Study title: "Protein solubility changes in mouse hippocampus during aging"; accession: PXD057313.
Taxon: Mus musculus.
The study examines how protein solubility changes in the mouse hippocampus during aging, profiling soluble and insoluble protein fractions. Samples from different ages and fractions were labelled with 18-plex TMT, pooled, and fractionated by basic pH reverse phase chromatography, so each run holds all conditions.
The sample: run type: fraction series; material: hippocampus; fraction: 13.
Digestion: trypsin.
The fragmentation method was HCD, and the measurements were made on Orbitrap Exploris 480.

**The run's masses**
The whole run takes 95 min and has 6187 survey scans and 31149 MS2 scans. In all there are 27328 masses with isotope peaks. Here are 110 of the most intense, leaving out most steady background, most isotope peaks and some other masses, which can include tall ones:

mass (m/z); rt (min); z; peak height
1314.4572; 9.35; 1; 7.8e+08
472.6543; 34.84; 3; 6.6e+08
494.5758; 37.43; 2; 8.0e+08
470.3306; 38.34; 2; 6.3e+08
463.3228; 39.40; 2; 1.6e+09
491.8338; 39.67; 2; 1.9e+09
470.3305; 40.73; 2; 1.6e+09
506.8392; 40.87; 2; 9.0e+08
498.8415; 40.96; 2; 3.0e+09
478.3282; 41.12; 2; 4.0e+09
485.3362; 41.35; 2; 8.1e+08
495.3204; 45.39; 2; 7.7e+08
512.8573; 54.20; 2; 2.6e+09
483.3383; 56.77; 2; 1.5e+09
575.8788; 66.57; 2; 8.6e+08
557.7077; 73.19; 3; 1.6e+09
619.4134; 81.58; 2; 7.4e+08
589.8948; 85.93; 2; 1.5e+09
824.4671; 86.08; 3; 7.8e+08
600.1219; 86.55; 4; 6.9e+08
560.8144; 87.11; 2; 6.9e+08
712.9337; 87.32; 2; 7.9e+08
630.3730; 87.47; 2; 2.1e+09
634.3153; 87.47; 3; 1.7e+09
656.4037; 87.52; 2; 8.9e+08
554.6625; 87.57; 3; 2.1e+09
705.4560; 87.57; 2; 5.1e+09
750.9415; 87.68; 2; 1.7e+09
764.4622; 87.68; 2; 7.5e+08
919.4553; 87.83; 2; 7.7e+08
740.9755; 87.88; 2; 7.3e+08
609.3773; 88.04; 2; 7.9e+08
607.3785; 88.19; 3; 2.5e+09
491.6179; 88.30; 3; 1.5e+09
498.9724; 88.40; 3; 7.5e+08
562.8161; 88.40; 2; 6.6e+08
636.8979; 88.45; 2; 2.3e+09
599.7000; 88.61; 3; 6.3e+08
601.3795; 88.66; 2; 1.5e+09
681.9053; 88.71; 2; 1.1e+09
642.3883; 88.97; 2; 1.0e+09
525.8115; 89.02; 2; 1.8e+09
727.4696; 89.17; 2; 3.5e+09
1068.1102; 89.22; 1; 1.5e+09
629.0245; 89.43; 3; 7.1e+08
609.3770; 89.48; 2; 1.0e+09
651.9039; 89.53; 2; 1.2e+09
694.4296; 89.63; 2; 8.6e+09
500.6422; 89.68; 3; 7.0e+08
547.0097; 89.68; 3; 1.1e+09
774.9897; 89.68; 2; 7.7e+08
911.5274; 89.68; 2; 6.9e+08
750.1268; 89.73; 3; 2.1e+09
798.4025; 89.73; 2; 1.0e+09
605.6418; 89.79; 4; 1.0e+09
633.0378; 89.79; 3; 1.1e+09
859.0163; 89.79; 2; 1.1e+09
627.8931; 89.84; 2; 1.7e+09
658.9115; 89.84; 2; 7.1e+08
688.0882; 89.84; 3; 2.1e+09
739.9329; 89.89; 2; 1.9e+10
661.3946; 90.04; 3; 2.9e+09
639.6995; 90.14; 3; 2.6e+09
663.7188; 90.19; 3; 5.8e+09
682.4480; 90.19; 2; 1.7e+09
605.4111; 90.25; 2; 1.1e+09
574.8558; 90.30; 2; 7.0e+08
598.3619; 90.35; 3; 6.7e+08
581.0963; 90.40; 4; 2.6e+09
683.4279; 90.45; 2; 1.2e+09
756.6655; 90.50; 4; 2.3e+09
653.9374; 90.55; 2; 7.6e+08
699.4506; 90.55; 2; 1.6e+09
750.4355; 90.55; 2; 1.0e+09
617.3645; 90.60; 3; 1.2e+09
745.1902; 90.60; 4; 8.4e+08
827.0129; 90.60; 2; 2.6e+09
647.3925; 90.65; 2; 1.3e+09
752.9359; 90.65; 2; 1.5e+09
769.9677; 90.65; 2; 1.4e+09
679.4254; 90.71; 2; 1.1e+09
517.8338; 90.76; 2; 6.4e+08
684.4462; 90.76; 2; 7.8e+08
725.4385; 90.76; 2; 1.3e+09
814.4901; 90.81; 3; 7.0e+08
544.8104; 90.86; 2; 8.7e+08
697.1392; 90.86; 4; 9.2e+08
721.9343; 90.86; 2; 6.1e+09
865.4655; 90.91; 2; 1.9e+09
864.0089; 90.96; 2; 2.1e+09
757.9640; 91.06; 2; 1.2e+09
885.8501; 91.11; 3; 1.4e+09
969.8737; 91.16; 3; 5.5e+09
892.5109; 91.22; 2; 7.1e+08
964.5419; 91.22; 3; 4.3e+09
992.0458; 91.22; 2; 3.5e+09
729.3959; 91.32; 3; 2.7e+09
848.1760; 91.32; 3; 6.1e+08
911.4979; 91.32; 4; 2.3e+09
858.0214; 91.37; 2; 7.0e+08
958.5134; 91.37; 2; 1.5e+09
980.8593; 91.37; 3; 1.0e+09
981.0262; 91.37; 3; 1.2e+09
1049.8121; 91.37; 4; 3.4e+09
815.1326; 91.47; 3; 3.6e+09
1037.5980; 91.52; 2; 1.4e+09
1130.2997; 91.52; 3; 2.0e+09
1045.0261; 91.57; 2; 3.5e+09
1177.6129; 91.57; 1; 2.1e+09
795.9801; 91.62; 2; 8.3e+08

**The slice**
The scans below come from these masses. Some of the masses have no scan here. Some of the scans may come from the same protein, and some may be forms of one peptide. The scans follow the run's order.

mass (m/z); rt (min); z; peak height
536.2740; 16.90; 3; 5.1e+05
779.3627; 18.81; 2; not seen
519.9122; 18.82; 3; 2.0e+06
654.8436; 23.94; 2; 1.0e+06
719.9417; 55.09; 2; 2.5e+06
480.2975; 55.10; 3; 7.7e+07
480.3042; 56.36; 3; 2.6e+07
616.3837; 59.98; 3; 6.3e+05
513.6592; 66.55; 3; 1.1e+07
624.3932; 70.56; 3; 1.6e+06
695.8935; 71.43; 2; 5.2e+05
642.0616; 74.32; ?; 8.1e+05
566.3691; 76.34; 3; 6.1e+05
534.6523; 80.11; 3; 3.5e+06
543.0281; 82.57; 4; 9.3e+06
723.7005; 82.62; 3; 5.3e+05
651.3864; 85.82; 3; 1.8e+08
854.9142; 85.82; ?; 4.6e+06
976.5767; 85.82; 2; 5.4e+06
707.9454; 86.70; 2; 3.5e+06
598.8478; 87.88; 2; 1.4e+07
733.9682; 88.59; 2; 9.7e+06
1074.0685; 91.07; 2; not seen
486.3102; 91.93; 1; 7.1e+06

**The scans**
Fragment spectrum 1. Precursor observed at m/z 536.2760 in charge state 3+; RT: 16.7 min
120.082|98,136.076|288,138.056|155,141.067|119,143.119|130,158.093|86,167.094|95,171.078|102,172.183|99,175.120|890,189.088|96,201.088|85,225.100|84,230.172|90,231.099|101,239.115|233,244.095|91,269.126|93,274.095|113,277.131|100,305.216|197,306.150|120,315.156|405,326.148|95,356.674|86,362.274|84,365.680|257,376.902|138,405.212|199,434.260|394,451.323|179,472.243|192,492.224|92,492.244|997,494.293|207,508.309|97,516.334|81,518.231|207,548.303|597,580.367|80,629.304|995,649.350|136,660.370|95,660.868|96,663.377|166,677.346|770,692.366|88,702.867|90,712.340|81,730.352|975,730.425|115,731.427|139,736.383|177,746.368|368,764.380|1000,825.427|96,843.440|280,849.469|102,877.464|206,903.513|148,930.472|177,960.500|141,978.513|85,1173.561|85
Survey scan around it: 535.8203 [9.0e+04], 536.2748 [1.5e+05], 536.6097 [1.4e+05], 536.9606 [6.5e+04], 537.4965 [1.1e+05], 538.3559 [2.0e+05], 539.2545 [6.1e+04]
Candidate: [+304.2071]-ENESLTHSTER - very strong, 99%
Source protein: Palladin (Palld, Q9ET54)
Fragment annotation: 175.120 = y1, 405.212 = y3, 492.244 = y4, 629.304 = y5, 315.156 = y5 2+, 730.352 = y6, 365.680 = y6 2+, 843.440 = y7, 930.472 = y8, 1173.561 = y10, 434.260 = b1, 548.303 = b2, 677.346 = b3, 764.380 = b4, 877.464 = b5, 978.513 = b6, 158.093 = y1-NH3, 306.150 = y5-H2O 2+, 712.340 = y6-H2O, 356.674 = y6-H2O 2+, 825.427 = y7-H2O, 746.368 = b4-H2O, 960.500 = b6-H2O, 649.350 = a3, 736.383 = a4, 849.469 = a5, 171.078 = internal-ST-H2O, 189.088 = internal-ST, 225.100 = internal-HS, 231.099 = internal-TE, 239.115 = internal-TH, 244.095 = internal-NE, 326.148 = internal-THS, 305.216 = tag ion

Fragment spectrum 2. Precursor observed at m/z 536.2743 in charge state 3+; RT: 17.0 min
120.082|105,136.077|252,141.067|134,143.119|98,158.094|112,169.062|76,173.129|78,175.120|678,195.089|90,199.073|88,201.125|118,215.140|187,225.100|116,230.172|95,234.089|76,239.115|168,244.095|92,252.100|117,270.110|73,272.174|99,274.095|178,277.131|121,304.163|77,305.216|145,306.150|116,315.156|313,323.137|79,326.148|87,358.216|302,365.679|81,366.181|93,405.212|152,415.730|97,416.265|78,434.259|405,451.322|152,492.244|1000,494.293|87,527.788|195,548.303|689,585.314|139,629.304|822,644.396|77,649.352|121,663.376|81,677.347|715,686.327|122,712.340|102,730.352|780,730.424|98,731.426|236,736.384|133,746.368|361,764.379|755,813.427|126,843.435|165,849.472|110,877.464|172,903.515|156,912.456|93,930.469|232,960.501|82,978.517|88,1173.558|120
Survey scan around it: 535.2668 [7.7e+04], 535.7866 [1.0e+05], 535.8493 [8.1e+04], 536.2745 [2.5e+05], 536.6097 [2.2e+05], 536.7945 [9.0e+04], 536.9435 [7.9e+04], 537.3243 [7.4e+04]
The same precursor as scan 1 and at about the same time. The peaks in common include that scan's y4, y5, y5 2+, y6, y6 2+, y7, y8 and y10.
Candidate: [+304.2071]-ENESLTHSTER - very strong, 99%
Source protein: Palladin (Palld, Q9ET54)
Fragment annotation: 175.120 = y1, 304.163 = y2, 405.212 = y3, 492.244 = y4, 629.304 = y5, 315.156 = y5 2+, 730.352 = y6, 365.679 = y6 2+, 843.435 = y7, 930.469 = y8, 1173.558 = y10, 434.259 = b1, 548.303 = b2, 677.347 = b3, 764.379 = b4, 877.464 = b5, 978.517 = b6, 158.094 = y1-NH3, 306.150 = y5-H2O 2+, 712.340 = y6-H2O, 912.456 = y8-H2O, 746.368 = b4-H2O, 960.501 = b6-H2O, 649.352 = a3, 736.384 = a4, 849.472 = a5, 173.129 = internal-SL-CO, 201.125 = internal-SL, 215.140 = internal-LT, 225.100 = internal-HS, 239.115 = internal-TH, 244.095 = internal-NE, 326.148 = internal-THS, 305.216 = tag ion

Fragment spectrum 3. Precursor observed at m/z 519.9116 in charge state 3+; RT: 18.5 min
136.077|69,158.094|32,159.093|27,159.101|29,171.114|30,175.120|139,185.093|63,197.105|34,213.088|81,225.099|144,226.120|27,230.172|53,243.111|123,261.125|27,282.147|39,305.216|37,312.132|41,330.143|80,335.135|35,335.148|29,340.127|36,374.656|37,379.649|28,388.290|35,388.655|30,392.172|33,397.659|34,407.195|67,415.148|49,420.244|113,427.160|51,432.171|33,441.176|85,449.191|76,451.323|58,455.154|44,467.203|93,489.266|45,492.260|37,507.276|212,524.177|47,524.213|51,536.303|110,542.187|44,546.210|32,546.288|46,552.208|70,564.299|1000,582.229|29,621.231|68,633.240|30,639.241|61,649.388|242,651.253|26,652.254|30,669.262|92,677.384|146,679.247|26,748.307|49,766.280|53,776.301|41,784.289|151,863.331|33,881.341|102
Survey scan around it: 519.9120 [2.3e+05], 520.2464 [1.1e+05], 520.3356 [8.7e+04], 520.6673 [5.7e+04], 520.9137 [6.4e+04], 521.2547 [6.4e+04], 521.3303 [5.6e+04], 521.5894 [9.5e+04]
Candidate: [+304.2071]-DSGIPDSDHSHS - very strong, 99%
Source protein: Leucine-rich repeat transmembrane protein FLRT3 (Flrt3, Q8BGT1)
Fragment annotation: 243.111 = y2, 330.143 = y3, 467.203 = y4, 582.229 = y5, 669.262 = y6, 335.135 = y6 2+, 784.289 = y7, 881.341 = y8, 441.176 = y8 2+, 420.244 = b1, 507.276 = b2, 564.299 = b3, 677.384 = b4, 225.099 = y2-H2O, 312.132 = y3-H2O, 449.191 = y4-H2O, 651.253 = y6-H2O, 766.280 = y7-H2O, 863.331 = y8-H2O, 432.171 = y8-H2O 2+, 489.266 = b2-H2O, 546.288 = b3-H2O, 536.303 = a3, 649.388 = a4, 171.114 = internal-GI, 185.093 = internal-PD-CO, 213.088 = internal-PD, 340.127 = internal-SDH, 415.148 = internal-PDSD, 427.160 = internal-SDHS, 455.154 = internal-DSDH, 552.208 = internal-PDSDH, 639.241 = internal-PDSDHS, 305.216 = tag ion

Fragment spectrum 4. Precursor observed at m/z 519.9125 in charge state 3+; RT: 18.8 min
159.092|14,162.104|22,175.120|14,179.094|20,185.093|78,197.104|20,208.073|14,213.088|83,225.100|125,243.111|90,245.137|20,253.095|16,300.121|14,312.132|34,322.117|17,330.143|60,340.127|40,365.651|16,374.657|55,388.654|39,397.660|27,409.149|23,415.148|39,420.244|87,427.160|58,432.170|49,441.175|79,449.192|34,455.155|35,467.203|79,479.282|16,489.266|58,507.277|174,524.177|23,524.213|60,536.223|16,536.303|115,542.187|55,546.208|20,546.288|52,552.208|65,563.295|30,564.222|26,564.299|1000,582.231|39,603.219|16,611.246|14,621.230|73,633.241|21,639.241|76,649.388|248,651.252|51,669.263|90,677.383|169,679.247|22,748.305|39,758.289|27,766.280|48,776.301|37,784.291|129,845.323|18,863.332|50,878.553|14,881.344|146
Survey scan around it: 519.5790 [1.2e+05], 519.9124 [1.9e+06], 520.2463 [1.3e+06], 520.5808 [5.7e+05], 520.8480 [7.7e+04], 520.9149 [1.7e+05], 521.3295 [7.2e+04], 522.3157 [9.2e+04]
The same precursor as scan 3 and at about the same time. The peaks in common include scan 3's y2, y3, y4, y5, y6, y7, y8 and y8 2+.
Candidate: [+304.2071]-DSGIPDSDHSHS - very strong, 99%
Source protein: Leucine-rich repeat transmembrane protein FLRT3 (Flrt3, Q8BGT1)
Fragment annotation: 243.111 = y2, 330.143 = y3, 467.203 = y4, 582.231 = y5, 669.263 = y6, 784.291 = y7, 881.344 = y8, 441.175 = y8 2+, 420.244 = b1, 507.277 = b2, 564.299 = b3, 677.383 = b4, 225.100 = y2-H2O, 312.132 = y3-H2O, 449.192 = y4-H2O, 564.222 = y5-H2O, 651.252 = y6-H2O, 766.280 = y7-H2O, 863.332 = y8-H2O, 432.170 = y8-H2O 2+, 489.266 = b2-H2O, 546.288 = b3-H2O, 479.282 = a2, 536.303 = a3, 649.388 = a4, 185.093 = internal-PD-CO, 213.088 = internal-PD, 253.095 = internal-DH, 300.121 = internal-PDS, 322.117 = internal-SDH-H2O, 340.127 = internal-SDH, 415.148 = internal-PDSD, 427.160 = internal-SDHS, 455.155 = internal-DSDH, 552.208 = internal-PDSDH, 639.241 = internal-PDSDHS

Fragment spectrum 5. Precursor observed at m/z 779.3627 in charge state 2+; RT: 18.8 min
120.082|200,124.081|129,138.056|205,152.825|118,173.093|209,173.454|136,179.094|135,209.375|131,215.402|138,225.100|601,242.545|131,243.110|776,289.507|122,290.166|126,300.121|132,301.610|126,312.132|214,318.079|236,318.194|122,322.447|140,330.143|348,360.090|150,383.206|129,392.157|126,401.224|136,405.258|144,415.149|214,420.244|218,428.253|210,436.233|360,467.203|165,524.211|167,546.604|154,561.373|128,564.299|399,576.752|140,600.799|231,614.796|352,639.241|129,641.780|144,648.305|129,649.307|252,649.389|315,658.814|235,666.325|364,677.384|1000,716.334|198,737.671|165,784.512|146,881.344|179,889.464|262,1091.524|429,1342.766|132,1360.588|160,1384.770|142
The same neutral mass as scan 3, at another charge and at about the same time. Recurring here: that scan's b1, b3, b4, y2, y3, y4 and y8.
Candidate: [+304.2071]-DSGIPDSDHSHS - very strong, 99%
Source protein: Leucine-rich repeat transmembrane protein FLRT3 (Flrt3, Q8BGT1)
Fragment annotation: 243.110 = y2, 330.143 = y3, 467.203 = y4, 881.344 = y8, 420.244 = b1, 564.299 = b3, 677.384 = b4, 889.464 = b6, 1091.524 = b8, 614.796 = b9 2+, 225.100 = y2-H2O, 312.132 = y3-H2O, 649.307 = b10-H2O 2+, 649.389 = a4, 300.121 = internal-PDS, 415.149 = internal-PDSD, 639.241 = internal-PDSDHS

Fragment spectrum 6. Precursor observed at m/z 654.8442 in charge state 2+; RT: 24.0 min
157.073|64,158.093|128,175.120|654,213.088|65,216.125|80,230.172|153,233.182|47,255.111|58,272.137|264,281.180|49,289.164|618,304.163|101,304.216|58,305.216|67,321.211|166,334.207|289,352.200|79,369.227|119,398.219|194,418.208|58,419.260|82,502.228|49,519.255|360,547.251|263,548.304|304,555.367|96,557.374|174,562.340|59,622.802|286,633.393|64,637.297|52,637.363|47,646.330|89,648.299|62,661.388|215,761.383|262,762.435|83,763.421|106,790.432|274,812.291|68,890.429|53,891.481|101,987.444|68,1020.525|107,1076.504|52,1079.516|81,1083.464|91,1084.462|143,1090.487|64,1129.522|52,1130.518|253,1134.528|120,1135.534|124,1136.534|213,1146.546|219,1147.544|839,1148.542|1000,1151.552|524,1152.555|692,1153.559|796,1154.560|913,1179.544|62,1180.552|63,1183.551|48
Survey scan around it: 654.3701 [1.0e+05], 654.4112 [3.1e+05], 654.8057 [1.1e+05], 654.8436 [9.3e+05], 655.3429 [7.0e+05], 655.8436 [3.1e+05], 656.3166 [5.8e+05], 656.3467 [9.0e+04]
Candidate: [+304.2071]-NELETENR - very strong, 99%
Source protein: Protein Hook homolog 3 (Hook3, Q8BUK6)
Fragment annotation: 175.120 = y1, 289.164 = y2, 418.208 = y3, 519.255 = y4, 648.299 = y5, 761.383 = y6, 890.429 = y7, 419.260 = b1, 548.304 = b2, 661.388 = b3, 790.432 = b4, 891.481 = b5, 1020.525 = b6, 158.093 = y1-NH3, 272.137 = y2-NH3, 502.228 = y4-NH3, 633.393 = a3, 762.435 = a4, 646.330 = precursor-NH3 2+, 305.216 = tag ion

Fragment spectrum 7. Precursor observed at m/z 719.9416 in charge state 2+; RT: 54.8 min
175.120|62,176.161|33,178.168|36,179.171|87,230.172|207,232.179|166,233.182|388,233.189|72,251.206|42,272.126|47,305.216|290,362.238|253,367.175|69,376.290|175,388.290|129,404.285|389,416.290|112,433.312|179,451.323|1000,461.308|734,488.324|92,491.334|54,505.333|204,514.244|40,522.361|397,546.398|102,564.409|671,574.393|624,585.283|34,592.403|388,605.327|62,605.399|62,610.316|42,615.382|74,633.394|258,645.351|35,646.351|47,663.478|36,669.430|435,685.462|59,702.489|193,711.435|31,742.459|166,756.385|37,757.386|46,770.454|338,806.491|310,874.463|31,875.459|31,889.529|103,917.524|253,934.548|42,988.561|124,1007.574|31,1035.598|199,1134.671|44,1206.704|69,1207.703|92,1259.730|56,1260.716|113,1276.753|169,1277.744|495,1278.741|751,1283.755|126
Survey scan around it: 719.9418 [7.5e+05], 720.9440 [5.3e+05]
Candidate: [+304.2071]-VTQHFAK[+304.2071] - very strong, 99%
Source protein: Protein bassoon (Bsn, O88737)
Fragment annotation: 451.323 = y1, 522.361 = y2, 669.430 = y3, 806.491 = y4, 934.548 = y5, 1035.598 = y6, 404.285 = b1, 505.333 = b2, 633.394 = b3, 770.454 = b4, 917.524 = b5, 988.561 = b6, 433.312 = y1-H2O, 615.382 = b3-H2O, 376.290 = a1, 605.399 = a3, 742.459 = a4, 889.529 = a5, 711.435 = precursor-NH3 2+, 367.175 = internal-TQH, 514.244 = internal-TQHF, 305.216 = tag ion

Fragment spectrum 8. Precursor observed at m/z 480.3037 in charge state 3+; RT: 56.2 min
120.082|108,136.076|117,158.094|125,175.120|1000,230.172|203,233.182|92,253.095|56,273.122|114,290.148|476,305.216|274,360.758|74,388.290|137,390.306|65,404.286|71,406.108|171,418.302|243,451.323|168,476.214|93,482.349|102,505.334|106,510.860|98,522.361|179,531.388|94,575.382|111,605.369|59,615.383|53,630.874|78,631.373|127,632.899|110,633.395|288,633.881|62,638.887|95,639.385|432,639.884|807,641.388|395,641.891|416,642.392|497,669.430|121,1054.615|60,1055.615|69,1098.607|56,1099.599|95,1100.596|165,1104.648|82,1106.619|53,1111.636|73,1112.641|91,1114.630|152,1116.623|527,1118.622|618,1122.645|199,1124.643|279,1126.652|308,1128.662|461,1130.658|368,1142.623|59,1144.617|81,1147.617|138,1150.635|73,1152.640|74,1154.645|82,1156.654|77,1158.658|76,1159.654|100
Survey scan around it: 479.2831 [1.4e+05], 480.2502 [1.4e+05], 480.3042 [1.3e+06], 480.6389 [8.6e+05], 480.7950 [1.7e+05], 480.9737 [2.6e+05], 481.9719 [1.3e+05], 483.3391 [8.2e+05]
Candidate: [+304.2071]-LLK[+304.2071]GEDR - very strong, 99%
Source protein: Raftlin-2 (Rftn2, Q8CHX7)
Fragment annotation: 175.120 = y1, 290.148 = y2, 476.214 = y4, 418.302 = b1, 531.388 = b2, 482.349 = b3 2+, 510.860 = b4 2+, 575.382 = b5 2+, 632.899 = b6 2+, 158.094 = y1-NH3, 273.122 = y2-NH3, 390.306 = a1, 305.216 = tag ion

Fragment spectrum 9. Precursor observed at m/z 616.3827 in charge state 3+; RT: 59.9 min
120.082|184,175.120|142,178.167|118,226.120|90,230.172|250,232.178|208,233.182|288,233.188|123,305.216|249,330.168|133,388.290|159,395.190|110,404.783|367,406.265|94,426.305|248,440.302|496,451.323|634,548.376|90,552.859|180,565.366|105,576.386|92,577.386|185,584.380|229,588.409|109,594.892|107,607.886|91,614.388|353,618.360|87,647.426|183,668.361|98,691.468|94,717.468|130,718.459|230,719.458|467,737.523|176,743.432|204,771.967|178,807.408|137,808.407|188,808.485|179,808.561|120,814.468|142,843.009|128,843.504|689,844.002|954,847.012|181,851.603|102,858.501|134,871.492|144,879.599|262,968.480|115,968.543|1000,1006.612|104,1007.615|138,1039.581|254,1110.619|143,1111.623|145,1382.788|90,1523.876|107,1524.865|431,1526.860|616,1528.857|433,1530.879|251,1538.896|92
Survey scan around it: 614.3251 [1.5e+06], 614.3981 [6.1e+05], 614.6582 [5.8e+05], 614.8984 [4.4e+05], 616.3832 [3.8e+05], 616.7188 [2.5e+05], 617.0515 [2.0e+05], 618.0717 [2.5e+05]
Candidate: [+304.2071]-K[+304.2071]AAPGAEYK[+304.2071] - very strong, 99%
Source protein: RRP12-like protein (Rrp12, Q6P5B0)
Fragment annotation: 451.323 = y1, 614.388 = y2, 743.432 = y3, 814.468 = y4, 871.492 = y5, 968.543 = y6, 1039.581 = y7, 1110.619 = y8, 737.523 = b1, 808.561 = b2, 404.783 = b2 2+, 879.599 = b3, 440.302 = b3 2+, 552.859 = b6 2+, 851.603 = a3, 226.120 = internal-APG, 305.216 = tag ion, 1111.623 = y8 isotope

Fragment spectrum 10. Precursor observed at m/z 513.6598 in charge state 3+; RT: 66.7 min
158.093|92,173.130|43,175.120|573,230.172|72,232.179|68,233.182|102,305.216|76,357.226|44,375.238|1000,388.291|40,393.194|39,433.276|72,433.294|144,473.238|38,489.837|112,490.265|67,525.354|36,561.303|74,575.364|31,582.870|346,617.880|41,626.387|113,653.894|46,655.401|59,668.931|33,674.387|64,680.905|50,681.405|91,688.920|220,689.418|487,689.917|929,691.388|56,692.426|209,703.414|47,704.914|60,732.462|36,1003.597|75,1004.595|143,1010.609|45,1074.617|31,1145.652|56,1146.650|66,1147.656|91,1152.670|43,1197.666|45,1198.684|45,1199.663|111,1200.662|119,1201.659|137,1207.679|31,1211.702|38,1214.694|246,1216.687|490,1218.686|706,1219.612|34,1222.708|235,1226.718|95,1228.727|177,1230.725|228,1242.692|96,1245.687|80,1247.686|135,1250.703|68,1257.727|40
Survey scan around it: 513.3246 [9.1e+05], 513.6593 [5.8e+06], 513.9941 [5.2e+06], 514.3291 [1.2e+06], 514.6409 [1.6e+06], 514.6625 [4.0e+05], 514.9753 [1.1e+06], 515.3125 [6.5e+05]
Candidate: [+304.2071]-QK[+304.2071]LADSLR - very strong, 99%
Source protein: Spectrin alpha chain, non-erythrocytic 1 (Sptan1, P16546)
Fragment annotation: 175.120 = y1, 375.238 = y3, 490.265 = y4, 561.303 = y5, 674.387 = y6, 433.276 = b1, 433.294 = b2 2+, 489.837 = b3 2+, 525.354 = b4 2+, 582.870 = b5 2+, 626.387 = b6 2+, 158.093 = y1-NH3, 357.226 = y3-H2O, 473.238 = y4-NH3, 732.462 = internal-K[+304.2071]LAD, 305.216 = tag ion

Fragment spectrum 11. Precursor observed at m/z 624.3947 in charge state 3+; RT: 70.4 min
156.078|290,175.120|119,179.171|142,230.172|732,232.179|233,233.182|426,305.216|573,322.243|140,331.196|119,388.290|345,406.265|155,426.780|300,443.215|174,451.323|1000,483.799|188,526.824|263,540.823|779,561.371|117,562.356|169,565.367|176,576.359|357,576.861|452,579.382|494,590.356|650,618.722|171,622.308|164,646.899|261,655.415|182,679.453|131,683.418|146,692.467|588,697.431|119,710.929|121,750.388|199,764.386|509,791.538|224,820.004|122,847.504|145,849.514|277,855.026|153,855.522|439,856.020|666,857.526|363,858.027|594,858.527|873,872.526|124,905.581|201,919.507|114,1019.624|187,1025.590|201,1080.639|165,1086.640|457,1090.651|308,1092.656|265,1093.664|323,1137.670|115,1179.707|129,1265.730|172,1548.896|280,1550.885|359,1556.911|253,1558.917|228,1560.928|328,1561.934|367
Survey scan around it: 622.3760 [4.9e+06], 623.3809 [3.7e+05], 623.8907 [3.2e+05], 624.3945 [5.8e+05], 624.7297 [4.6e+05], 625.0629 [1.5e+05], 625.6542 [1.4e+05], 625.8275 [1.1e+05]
Candidate: [+304.2071]-K[+304.2071]DNNVLQK[+304.2071] - very strong, 99%
Source protein: NADH-ubiquinone oxidoreductase chain 4 (Mtnd4, P03911)
Fragment annotation: 451.323 = y1, 579.382 = y2, 692.467 = y3, 791.538 = y4, 905.581 = y5, 1019.624 = y6, 426.780 = b2 2+, 483.799 = b3 2+, 1080.639 = b4, 540.823 = b4 2+, 1179.707 = b5, 590.356 = b5 2+, 646.899 = b6 2+, 710.929 = b7 2+, 561.371 = y2-H2O, 562.356 = y2-NH3, 618.722 = precursor-NH3 3+, 305.216 = tag ion

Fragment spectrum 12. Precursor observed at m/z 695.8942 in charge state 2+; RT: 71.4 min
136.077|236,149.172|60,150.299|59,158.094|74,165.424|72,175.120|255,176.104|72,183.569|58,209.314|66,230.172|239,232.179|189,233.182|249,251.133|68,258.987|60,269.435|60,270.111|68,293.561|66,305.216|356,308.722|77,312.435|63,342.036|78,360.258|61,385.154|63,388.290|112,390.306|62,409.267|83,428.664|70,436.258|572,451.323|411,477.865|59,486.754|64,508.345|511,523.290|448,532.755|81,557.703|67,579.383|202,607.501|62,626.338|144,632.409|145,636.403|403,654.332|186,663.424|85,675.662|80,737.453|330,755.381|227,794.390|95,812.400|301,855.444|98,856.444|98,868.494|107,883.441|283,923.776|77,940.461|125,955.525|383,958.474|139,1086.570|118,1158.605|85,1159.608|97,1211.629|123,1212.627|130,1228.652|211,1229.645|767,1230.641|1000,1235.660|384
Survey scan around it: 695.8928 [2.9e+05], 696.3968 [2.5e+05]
Candidate: [+304.2071]-MSMTGAGK[+304.2071] - very strong, 99%
Source protein: Histone-lysine N-methyltransferase EHMT2 (Ehmt2, Q9Z148)
Fragment annotation: 451.323 = y1, 508.345 = y2, 579.383 = y3, 636.403 = y4, 737.453 = y5, 868.494 = y6, 955.525 = y7, 436.258 = b1, 523.290 = b2, 654.332 = b3, 755.381 = b4, 812.400 = b5, 883.441 = b6, 940.461 = b7, 794.390 = b5-H2O, 626.338 = a3, 855.444 = a6, 305.216 = tag ion, 856.444 = a6 isotope

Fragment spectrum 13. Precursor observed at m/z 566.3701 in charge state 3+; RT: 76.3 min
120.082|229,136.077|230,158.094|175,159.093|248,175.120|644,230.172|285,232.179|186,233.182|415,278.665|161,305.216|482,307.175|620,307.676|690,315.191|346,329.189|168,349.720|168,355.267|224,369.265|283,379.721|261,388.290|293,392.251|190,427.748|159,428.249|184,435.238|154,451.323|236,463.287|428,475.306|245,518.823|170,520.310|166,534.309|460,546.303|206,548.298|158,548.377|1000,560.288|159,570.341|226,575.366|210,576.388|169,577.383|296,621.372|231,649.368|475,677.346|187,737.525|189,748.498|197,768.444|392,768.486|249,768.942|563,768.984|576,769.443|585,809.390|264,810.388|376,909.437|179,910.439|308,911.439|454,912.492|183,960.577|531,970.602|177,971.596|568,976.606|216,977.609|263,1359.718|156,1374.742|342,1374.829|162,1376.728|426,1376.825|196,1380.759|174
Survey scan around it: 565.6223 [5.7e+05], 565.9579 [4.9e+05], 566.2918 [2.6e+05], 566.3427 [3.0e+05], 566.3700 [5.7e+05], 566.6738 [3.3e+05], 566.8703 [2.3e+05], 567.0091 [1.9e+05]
Candidate: [+304.2071]-K[+304.2071]PDSLPK[+304.2071] - strong, 95%
Source protein: Uncharacterized protein C19orf47 homolog (Q8R3Y5)
Fragment annotation: 451.323 = y1, 548.377 = y2, 748.498 = y4, 960.577 = y6, 737.525 = b1, 369.265 = b1 2+, 475.306 = b3 2+, 518.823 = b4 2+, 575.366 = b5 2+, 305.216 = tag ion

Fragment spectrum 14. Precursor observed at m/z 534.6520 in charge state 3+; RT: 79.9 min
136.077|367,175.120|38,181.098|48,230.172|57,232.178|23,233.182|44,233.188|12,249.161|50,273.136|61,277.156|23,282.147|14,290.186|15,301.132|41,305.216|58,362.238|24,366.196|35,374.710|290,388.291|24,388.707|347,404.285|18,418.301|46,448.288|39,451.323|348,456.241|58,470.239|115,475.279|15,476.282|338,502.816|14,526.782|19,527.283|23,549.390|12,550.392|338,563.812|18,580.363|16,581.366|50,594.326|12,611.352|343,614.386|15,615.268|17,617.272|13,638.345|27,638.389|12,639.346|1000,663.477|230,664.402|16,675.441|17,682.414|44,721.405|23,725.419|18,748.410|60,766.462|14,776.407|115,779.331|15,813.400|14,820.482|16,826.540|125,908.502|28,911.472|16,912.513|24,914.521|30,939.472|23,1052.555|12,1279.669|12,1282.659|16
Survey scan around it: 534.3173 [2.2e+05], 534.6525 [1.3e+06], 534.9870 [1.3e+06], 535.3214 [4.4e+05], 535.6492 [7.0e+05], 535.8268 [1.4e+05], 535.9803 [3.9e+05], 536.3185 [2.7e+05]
Candidate: [+304.2071]-GNYHYLVK[+304.2071] - very strong, 99%
Source protein: Chromodomain helicase DNA binding protein 3 (Chd3, B1AR17)
Fragment annotation: 451.323 = y1, 550.392 = y2, 663.477 = y3, 826.540 = y4, 362.238 = b1, 476.282 = b2, 639.346 = b3, 776.407 = b4, 388.707 = b4 2+, 939.472 = b5, 470.239 = b5 2+, 1052.555 = b6, 526.782 = b6 2+, 448.288 = a2, 611.352 = a3, 748.410 = a4, 911.472 = a5, 249.161 = internal-YL-CO, 273.136 = internal-YH-CO, 277.156 = internal-YL, 301.132 = internal-YH, 136.077 = immonium Y, 305.216 = tag ion, 527.283 = b6 2+ isotope

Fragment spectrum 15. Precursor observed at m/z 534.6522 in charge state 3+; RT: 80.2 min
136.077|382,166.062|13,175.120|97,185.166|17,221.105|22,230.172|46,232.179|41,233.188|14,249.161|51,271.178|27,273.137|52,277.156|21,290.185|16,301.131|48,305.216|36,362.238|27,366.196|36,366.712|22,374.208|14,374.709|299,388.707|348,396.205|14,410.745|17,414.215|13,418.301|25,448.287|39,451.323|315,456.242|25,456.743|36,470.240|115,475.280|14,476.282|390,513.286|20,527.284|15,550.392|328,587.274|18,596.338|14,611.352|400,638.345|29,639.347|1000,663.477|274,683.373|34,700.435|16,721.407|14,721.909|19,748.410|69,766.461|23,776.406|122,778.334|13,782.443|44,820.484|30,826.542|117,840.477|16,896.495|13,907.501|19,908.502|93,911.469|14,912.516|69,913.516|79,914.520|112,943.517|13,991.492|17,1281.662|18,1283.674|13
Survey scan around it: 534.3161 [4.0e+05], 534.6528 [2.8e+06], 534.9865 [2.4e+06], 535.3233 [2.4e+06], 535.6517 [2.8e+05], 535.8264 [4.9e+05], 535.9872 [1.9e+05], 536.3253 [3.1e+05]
The same precursor as scan 14 and at about the same time. The peaks in common include scan 14's b3, b4, b4 2+, b5 2+, y1, y2, y3 and y4.
Candidate: [+304.2071]-GNYHYLVK[+304.2071] - very strong, 99%
Source protein: Chromodomain helicase DNA binding protein 3 (Chd3, B1AR17)
Fragment annotation: 451.323 = y1, 550.392 = y2, 663.477 = y3, 826.542 = y4, 362.238 = b1, 476.282 = b2, 639.347 = b3, 776.406 = b4, 388.707 = b4 2+, 470.240 = b5 2+, 448.287 = a2, 611.352 = a3, 748.410 = a4, 249.161 = internal-YL-CO, 273.137 = internal-YH-CO, 277.156 = internal-YL, 301.131 = internal-YH, 414.215 = internal-HYL, 513.286 = internal-HYLV, 136.077 = immonium Y, 305.216 = tag ion

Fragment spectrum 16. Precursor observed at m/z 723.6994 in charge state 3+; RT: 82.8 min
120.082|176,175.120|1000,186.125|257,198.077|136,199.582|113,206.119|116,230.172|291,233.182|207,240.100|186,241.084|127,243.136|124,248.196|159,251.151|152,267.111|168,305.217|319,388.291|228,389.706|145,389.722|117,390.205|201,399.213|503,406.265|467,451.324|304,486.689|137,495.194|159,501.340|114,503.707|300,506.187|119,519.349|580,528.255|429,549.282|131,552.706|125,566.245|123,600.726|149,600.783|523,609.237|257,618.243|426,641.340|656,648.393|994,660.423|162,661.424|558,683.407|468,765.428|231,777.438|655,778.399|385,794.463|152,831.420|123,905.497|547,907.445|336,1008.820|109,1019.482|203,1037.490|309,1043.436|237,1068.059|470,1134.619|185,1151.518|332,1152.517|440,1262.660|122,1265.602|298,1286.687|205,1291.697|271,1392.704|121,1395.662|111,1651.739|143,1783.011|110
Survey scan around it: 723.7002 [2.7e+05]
Candidate: [+304.2071]-TIEEQLDEEHLESHR - very strong, 99%
Source protein: PALM2-AKAP2 fusion protein (Pakap, O54931)
Fragment annotation: 175.120 = y1, 399.213 = y3, 528.255 = y4, 641.340 = y5, 778.399 = y6, 389.706 = y6 2+, 907.445 = y7, 1151.518 = y9, 406.265 = b1, 519.349 = b2, 648.393 = b3, 777.438 = b4, 905.497 = b5, 1262.660 = b8, 501.340 = b2-H2O, 243.136 = internal-IE, 251.151 = internal-HL, 267.111 = internal-EH, 305.217 = tag ion, 1152.517 = y9 isotope

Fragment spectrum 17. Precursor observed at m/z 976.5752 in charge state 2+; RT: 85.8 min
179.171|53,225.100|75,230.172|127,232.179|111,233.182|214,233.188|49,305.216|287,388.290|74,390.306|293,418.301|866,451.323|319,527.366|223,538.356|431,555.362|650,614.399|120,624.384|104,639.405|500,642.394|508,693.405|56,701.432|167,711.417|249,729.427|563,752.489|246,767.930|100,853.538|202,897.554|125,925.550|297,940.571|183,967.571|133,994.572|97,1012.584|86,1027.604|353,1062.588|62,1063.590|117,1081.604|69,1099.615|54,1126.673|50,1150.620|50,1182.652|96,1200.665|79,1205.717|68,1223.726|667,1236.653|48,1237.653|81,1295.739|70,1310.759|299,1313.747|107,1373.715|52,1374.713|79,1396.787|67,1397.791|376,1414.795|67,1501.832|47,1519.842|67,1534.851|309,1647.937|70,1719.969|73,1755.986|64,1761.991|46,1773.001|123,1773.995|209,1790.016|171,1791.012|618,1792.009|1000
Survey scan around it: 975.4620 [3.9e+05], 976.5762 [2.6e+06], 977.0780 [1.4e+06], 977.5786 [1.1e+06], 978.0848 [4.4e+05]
Candidate: [+304.2071]-LHSSPVSSTLTSK[+304.2071] - very strong, 99%
Source protein: Protein bassoon (Bsn, O88737)
Fragment annotation: 451.323 = y1, 538.356 = y2, 639.405 = y3, 752.489 = y4, 853.538 = y5, 940.571 = y6, 1027.604 = y7, 1126.673 = y8, 1223.726 = y9, 1310.759 = y10, 1397.791 = y11, 1534.851 = y12, 767.930 = y12 2+, 418.301 = b1, 555.362 = b2, 642.394 = b3, 729.427 = b4, 925.550 = b6, 1012.584 = b7, 1099.615 = b8, 1200.665 = b9, 1313.747 = b10, 1414.795 = b11, 1501.832 = b12, 1205.717 = y9-H2O, 624.384 = b3-H2O, 711.417 = b4-H2O, 994.572 = b7-H2O, 1081.604 = b8-H2O, 1182.652 = b9-H2O, 1295.739 = b10-H2O, 1396.787 = b11-H2O, 390.306 = a1, 527.366 = a2, 614.399 = a3, 701.432 = a4, 897.554 = a6, 967.571 = precursor-H2O 2+, 225.100 = internal-HS, 305.216 = tag ion

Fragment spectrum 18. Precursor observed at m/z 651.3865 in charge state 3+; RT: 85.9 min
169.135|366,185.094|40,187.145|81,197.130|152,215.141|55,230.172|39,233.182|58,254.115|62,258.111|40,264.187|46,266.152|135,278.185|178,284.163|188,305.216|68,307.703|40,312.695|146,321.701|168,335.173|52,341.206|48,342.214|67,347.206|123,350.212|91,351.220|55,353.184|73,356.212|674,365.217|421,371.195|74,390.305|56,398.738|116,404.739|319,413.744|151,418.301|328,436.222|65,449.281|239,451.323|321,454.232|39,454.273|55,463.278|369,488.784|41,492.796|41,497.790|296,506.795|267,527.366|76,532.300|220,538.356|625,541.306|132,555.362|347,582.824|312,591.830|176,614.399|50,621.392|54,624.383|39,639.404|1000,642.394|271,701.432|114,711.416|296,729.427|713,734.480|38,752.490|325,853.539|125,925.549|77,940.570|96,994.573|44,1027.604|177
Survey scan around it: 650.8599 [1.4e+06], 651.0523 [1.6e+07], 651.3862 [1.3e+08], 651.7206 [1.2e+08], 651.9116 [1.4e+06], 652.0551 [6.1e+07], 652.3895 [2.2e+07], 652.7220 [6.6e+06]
Same neutral mass as scan 17, in a different charge state and at about the same time. The peaks in common include scan 17's b6, y1, y2, y3, y4, y5, y6 and y7.
Candidate: [+304.2071]-LHSSPVSSTLTSK[+304.2071] - very strong, 99%
Source protein: Protein bassoon (Bsn, O88737)
Fragment annotation: 451.323 = y1, 538.356 = y2, 639.404 = y3, 752.490 = y4, 853.539 = y5, 940.570 = y6, 1027.604 = y7, 418.301 = b1, 555.362 = b2, 278.185 = b2 2+, 642.394 = b3, 321.701 = b3 2+, 729.427 = b4, 365.217 = b4 2+, 413.744 = b5 2+, 925.549 = b6, 463.278 = b6 2+, 506.795 = b7 2+, 621.392 = y3-H2O, 734.480 = y4-H2O, 624.383 = b3-H2O, 312.695 = b3-H2O 2+, 711.416 = b4-H2O, 356.212 = b4-H2O 2+, 404.739 = b5-H2O 2+, 454.273 = b6-H2O 2+, 994.573 = b7-H2O, 497.790 = b7-H2O 2+, 541.306 = b8-H2O 2+, 591.830 = b9-H2O 2+, 390.305 = a1, 527.366 = a2, 614.399 = a3, 701.432 = a4, 169.135 = internal-PV-CO, 185.094 = internal-SP, 187.145 = internal-TL-CO, 197.130 = internal-PV, 215.141 = internal-TL, 266.152 = internal-SPV-H2O, 284.163 = internal-SPV, 371.195 = internal-SSPV, 305.216 = tag ion

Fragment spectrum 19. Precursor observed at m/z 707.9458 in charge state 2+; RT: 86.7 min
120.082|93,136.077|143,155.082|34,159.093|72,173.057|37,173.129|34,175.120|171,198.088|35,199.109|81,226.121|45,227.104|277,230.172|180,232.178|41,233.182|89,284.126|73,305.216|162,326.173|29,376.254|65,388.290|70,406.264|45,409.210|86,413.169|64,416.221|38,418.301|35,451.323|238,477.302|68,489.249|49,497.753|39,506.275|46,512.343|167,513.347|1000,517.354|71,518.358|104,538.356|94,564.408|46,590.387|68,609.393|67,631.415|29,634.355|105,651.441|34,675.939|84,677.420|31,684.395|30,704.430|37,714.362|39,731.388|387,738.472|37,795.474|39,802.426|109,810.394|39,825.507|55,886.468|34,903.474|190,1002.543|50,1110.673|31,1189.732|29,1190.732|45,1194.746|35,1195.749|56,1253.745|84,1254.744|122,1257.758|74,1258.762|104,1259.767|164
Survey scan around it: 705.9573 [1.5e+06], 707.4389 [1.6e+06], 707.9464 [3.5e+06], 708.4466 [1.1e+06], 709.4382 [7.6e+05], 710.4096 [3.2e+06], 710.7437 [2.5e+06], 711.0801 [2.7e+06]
Candidate: [+304.2071]-TALSSSLK[+304.2071] - strong, 90%
Source protein: Lipoyl amidotransferase LIPT1, mitochondrial (Lipt1, Q8VCM4)
Fragment annotation: 451.323 = y1, 564.408 = y2, 651.441 = y3, 738.472 = y4, 825.507 = y5, 406.264 = b1, 477.302 = b2, 590.387 = b3, 677.420 = b4, 305.216 = tag ion

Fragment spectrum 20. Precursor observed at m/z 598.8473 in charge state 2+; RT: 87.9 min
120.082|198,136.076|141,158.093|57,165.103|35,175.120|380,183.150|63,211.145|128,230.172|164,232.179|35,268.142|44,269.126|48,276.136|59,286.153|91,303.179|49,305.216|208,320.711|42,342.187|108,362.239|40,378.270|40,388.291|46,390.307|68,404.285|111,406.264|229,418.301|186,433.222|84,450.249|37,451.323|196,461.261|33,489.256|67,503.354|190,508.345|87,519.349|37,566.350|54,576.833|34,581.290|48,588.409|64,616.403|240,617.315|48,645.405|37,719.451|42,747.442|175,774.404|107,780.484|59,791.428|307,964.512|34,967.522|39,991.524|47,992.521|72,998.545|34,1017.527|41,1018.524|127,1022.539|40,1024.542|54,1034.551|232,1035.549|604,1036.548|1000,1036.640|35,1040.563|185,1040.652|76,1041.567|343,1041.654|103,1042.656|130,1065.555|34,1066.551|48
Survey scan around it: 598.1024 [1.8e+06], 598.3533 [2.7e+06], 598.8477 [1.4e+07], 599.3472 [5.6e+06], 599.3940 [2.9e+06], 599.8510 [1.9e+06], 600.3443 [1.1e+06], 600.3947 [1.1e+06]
Candidate: [+304.2071]-TPLMFQR - strong, 95%
Source protein: Voltage-dependent P/Q-type calcium channel subunit alpha-1A (Cacna1a, P97445)
Fragment annotation: 175.120 = y1, 303.179 = y2, 450.249 = y3, 581.290 = y4, 791.428 = y6, 406.264 = b1, 616.403 = b3, 747.442 = b4, 158.093 = y1-NH3, 286.153 = y2-NH3, 433.222 = y3-NH3, 774.404 = y6-NH3, 378.270 = a1, 588.409 = a3, 719.451 = a4, 342.187 = internal-PLM, 489.256 = internal-PLMF, 617.315 = internal-PLMFQ, 120.082 = immonium F, 305.216 = tag ion

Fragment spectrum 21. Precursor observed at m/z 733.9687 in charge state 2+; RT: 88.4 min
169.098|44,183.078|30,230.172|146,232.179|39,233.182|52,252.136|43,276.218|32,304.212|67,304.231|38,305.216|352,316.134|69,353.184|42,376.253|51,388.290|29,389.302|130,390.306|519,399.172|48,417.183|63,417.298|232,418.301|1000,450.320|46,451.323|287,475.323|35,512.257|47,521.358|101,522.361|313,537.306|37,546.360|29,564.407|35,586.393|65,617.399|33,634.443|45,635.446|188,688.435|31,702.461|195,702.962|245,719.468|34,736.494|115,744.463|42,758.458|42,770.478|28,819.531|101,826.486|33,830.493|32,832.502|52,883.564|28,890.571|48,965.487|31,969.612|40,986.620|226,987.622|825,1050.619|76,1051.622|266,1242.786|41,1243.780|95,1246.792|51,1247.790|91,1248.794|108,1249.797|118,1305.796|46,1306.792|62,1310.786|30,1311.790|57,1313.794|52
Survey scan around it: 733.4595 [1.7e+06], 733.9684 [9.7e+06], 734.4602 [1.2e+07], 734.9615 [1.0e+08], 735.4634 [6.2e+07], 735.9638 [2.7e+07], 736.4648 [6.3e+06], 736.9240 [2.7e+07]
Candidate: [+304.2071]-AVAAAAGSLK[+304.2071] - strong, 90%
Source protein: Protein ELFN1 (Elfn1, Q8C8T7)
Fragment annotation: 451.323 = y1, 564.407 = y2, 376.253 = b1, 475.323 = b2, 546.360 = b3, 617.399 = b4, 688.435 = b5, 305.216 = tag ion

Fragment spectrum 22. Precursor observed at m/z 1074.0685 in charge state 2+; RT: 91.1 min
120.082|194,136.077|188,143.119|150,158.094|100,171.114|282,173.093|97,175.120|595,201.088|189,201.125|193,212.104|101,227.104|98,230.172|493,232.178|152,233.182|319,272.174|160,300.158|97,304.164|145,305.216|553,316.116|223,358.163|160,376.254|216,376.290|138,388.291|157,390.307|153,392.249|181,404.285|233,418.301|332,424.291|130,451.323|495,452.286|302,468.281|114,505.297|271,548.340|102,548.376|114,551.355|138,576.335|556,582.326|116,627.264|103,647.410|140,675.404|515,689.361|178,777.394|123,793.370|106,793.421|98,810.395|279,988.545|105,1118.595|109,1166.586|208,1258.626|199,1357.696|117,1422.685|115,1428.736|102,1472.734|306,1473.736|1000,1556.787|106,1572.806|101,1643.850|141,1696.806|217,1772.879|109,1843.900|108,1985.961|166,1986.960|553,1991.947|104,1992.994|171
Candidate: [+304.2071]-AEAVPEEEAAASVATLER - strong, 90%
Source protein: Neurabin-2 (Ppp1r9b, Q6R891)
Fragment annotation: 175.120 = y1, 304.164 = y2, 988.545 = y10, 1472.734 = y14, 376.254 = b1, 505.297 = b2, 576.335 = b3, 675.404 = b4, 158.094 = y1-NH3, 777.394 = y15-H2O 2+, 548.340 = a3, 647.410 = a4, 300.158 = internal-EAV, 627.264 = internal-PEEEAA, 305.216 = tag ion

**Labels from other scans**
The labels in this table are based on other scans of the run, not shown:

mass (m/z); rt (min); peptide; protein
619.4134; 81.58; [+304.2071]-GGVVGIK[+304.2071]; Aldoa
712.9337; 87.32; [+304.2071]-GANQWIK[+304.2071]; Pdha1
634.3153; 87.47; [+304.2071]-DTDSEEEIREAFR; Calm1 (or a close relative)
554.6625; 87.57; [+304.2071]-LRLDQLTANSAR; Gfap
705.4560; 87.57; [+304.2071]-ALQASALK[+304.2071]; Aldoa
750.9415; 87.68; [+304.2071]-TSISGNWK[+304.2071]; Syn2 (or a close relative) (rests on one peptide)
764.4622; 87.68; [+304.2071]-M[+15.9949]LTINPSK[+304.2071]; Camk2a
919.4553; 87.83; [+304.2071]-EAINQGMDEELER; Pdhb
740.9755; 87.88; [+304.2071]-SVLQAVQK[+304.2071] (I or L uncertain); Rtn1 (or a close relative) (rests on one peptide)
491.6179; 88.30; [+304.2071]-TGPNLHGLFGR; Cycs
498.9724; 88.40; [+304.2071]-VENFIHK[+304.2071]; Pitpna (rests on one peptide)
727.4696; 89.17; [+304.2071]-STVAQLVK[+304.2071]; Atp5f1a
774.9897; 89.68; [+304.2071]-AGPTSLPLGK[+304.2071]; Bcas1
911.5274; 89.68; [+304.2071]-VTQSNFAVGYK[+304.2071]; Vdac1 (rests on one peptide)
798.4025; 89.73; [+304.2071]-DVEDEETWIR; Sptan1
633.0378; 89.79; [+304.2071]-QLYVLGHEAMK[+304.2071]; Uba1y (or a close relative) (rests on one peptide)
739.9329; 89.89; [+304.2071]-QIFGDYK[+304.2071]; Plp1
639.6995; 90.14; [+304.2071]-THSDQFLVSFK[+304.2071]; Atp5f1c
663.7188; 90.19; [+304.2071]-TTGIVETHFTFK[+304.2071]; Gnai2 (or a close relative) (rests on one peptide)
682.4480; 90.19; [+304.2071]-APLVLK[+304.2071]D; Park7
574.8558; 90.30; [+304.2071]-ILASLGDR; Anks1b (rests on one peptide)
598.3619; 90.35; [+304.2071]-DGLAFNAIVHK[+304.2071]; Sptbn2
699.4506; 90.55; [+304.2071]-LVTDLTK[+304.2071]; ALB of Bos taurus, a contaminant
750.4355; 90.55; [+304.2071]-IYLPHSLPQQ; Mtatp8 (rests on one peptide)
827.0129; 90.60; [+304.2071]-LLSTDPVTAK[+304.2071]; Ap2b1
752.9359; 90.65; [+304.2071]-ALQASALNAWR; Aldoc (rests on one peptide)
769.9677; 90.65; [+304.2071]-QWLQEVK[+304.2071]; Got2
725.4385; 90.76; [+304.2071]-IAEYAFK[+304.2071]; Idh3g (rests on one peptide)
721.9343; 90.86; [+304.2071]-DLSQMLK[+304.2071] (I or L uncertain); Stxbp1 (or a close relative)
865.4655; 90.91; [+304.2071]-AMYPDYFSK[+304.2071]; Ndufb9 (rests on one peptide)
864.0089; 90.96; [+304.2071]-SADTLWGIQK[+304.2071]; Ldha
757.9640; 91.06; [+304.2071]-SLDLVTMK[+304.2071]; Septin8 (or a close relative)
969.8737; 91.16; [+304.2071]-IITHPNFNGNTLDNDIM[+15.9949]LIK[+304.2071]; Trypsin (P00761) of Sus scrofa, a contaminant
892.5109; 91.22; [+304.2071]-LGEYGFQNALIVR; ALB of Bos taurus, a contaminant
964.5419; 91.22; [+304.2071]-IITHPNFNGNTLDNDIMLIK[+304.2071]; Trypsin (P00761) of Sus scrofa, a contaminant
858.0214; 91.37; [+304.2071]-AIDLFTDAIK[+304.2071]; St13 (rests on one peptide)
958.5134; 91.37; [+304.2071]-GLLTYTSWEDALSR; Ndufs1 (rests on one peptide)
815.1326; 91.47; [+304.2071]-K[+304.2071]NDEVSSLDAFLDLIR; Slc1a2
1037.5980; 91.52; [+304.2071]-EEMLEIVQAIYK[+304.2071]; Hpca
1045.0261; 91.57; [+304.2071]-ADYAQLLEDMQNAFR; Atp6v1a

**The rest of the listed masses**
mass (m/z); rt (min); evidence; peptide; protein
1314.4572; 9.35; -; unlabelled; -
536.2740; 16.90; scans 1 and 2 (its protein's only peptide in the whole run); [+304.2071]-ENESLTHSTER; Palld (rests on one peptide)
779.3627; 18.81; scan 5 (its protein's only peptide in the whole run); [+304.2071]-DSGIPDSDHSHS; Flrt3 (rests on one peptide)
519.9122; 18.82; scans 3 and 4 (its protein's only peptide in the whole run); [+304.2071]-DSGIPDSDHSHS; Flrt3 (rests on one peptide)
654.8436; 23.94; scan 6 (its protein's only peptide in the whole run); [+304.2071]-NELETENR; Hook3 (rests on one peptide)
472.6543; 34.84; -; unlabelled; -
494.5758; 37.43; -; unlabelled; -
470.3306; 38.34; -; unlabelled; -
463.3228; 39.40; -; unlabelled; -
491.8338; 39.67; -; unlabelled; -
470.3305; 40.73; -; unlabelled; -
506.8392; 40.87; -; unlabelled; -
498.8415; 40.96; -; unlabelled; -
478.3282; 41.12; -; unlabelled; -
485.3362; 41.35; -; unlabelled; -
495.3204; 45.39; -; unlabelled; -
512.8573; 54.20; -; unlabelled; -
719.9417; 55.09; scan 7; [+304.2071]-VTQHFAK[+304.2071]; Bsn
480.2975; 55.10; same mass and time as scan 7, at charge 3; [+304.2071]-VTQHFAK[+304.2071]; Bsn
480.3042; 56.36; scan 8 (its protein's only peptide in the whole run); [+304.2071]-LLK[+304.2071]GEDR; Rftn2 (rests on one peptide)
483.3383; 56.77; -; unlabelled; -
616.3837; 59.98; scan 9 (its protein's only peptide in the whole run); [+304.2071]-K[+304.2071]AAPGAEYK[+304.2071]; Rrp12 (rests on one peptide)
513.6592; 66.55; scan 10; [+304.2071]-QK[+304.2071]LADSLR; Sptan1
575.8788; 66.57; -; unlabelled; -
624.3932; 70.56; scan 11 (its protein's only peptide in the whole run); [+304.2071]-K[+304.2071]DNNVLQK[+304.2071]; Mtnd4 (rests on one peptide)
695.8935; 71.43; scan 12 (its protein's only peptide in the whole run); [+304.2071]-MSMTGAGK[+304.2071]; Ehmt2 (rests on one peptide)
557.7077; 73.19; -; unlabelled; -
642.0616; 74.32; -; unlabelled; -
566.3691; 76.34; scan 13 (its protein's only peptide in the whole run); [+304.2071]-K[+304.2071]PDSLPK[+304.2071]; Uncharacterized protein C19orf47 homolog (Q8R3Y5) (rests on one peptide)
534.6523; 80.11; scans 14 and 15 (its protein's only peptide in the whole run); [+304.2071]-GNYHYLVK[+304.2071]; Chd3 (rests on one peptide)
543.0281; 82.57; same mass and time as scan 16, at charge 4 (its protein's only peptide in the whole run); [+304.2071]-TIEEQLDEEHLESHR; Pakap (rests on one peptide)
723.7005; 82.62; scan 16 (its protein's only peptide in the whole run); [+304.2071]-TIEEQLDEEHLESHR; Pakap (rests on one peptide)
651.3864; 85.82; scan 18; [+304.2071]-LHSSPVSSTLTSK[+304.2071]; Bsn
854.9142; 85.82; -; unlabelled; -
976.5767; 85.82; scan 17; [+304.2071]-LHSSPVSSTLTSK[+304.2071]; Bsn
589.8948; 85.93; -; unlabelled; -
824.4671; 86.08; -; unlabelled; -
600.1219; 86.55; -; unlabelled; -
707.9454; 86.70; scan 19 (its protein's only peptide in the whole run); [+304.2071]-TALSSSLK[+304.2071]; Lipt1 (rests on one peptide)
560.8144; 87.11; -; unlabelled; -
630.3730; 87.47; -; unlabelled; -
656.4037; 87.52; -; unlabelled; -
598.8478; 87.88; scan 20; [+304.2071]-TPLMFQR; Cacna1a
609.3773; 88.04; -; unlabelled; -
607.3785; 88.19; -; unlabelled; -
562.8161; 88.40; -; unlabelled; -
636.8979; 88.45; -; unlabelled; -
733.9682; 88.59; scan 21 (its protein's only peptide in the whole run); [+304.2071]-AVAAAAGSLK[+304.2071]; Elfn1 (rests on one peptide)
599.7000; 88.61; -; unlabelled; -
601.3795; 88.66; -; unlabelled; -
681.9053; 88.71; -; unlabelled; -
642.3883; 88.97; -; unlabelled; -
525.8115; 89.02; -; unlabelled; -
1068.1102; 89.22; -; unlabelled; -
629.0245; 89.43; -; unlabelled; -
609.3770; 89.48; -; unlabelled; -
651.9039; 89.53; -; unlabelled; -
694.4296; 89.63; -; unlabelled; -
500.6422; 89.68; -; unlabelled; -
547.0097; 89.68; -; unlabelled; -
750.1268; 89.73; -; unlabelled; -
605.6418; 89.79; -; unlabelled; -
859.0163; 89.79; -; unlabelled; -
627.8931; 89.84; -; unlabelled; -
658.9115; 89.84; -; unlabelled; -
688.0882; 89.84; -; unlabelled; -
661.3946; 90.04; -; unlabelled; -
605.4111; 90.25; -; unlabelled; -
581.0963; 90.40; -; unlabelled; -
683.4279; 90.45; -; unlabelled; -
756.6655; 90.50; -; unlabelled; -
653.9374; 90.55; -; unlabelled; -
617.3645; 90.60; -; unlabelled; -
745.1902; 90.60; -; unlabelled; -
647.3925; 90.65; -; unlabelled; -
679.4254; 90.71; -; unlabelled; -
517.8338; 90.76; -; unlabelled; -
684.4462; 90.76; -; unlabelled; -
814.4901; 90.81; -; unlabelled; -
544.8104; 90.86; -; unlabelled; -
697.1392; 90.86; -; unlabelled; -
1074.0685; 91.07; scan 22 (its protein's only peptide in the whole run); [+304.2071]-AEAVPEEEAAASVATLER; Ppp1r9b (rests on one peptide)
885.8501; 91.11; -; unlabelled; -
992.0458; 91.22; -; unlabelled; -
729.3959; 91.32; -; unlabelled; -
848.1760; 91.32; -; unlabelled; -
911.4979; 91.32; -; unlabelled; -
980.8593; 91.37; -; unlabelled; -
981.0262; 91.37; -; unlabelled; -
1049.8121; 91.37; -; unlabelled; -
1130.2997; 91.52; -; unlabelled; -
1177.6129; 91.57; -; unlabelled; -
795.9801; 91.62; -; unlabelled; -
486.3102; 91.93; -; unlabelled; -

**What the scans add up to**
- Scans 7, 17 and 18: 2 peptides of Protein bassoon (Bsn, O88737). These scans cover residues 1353-1359 and 1367-1379 of its 3942 residues.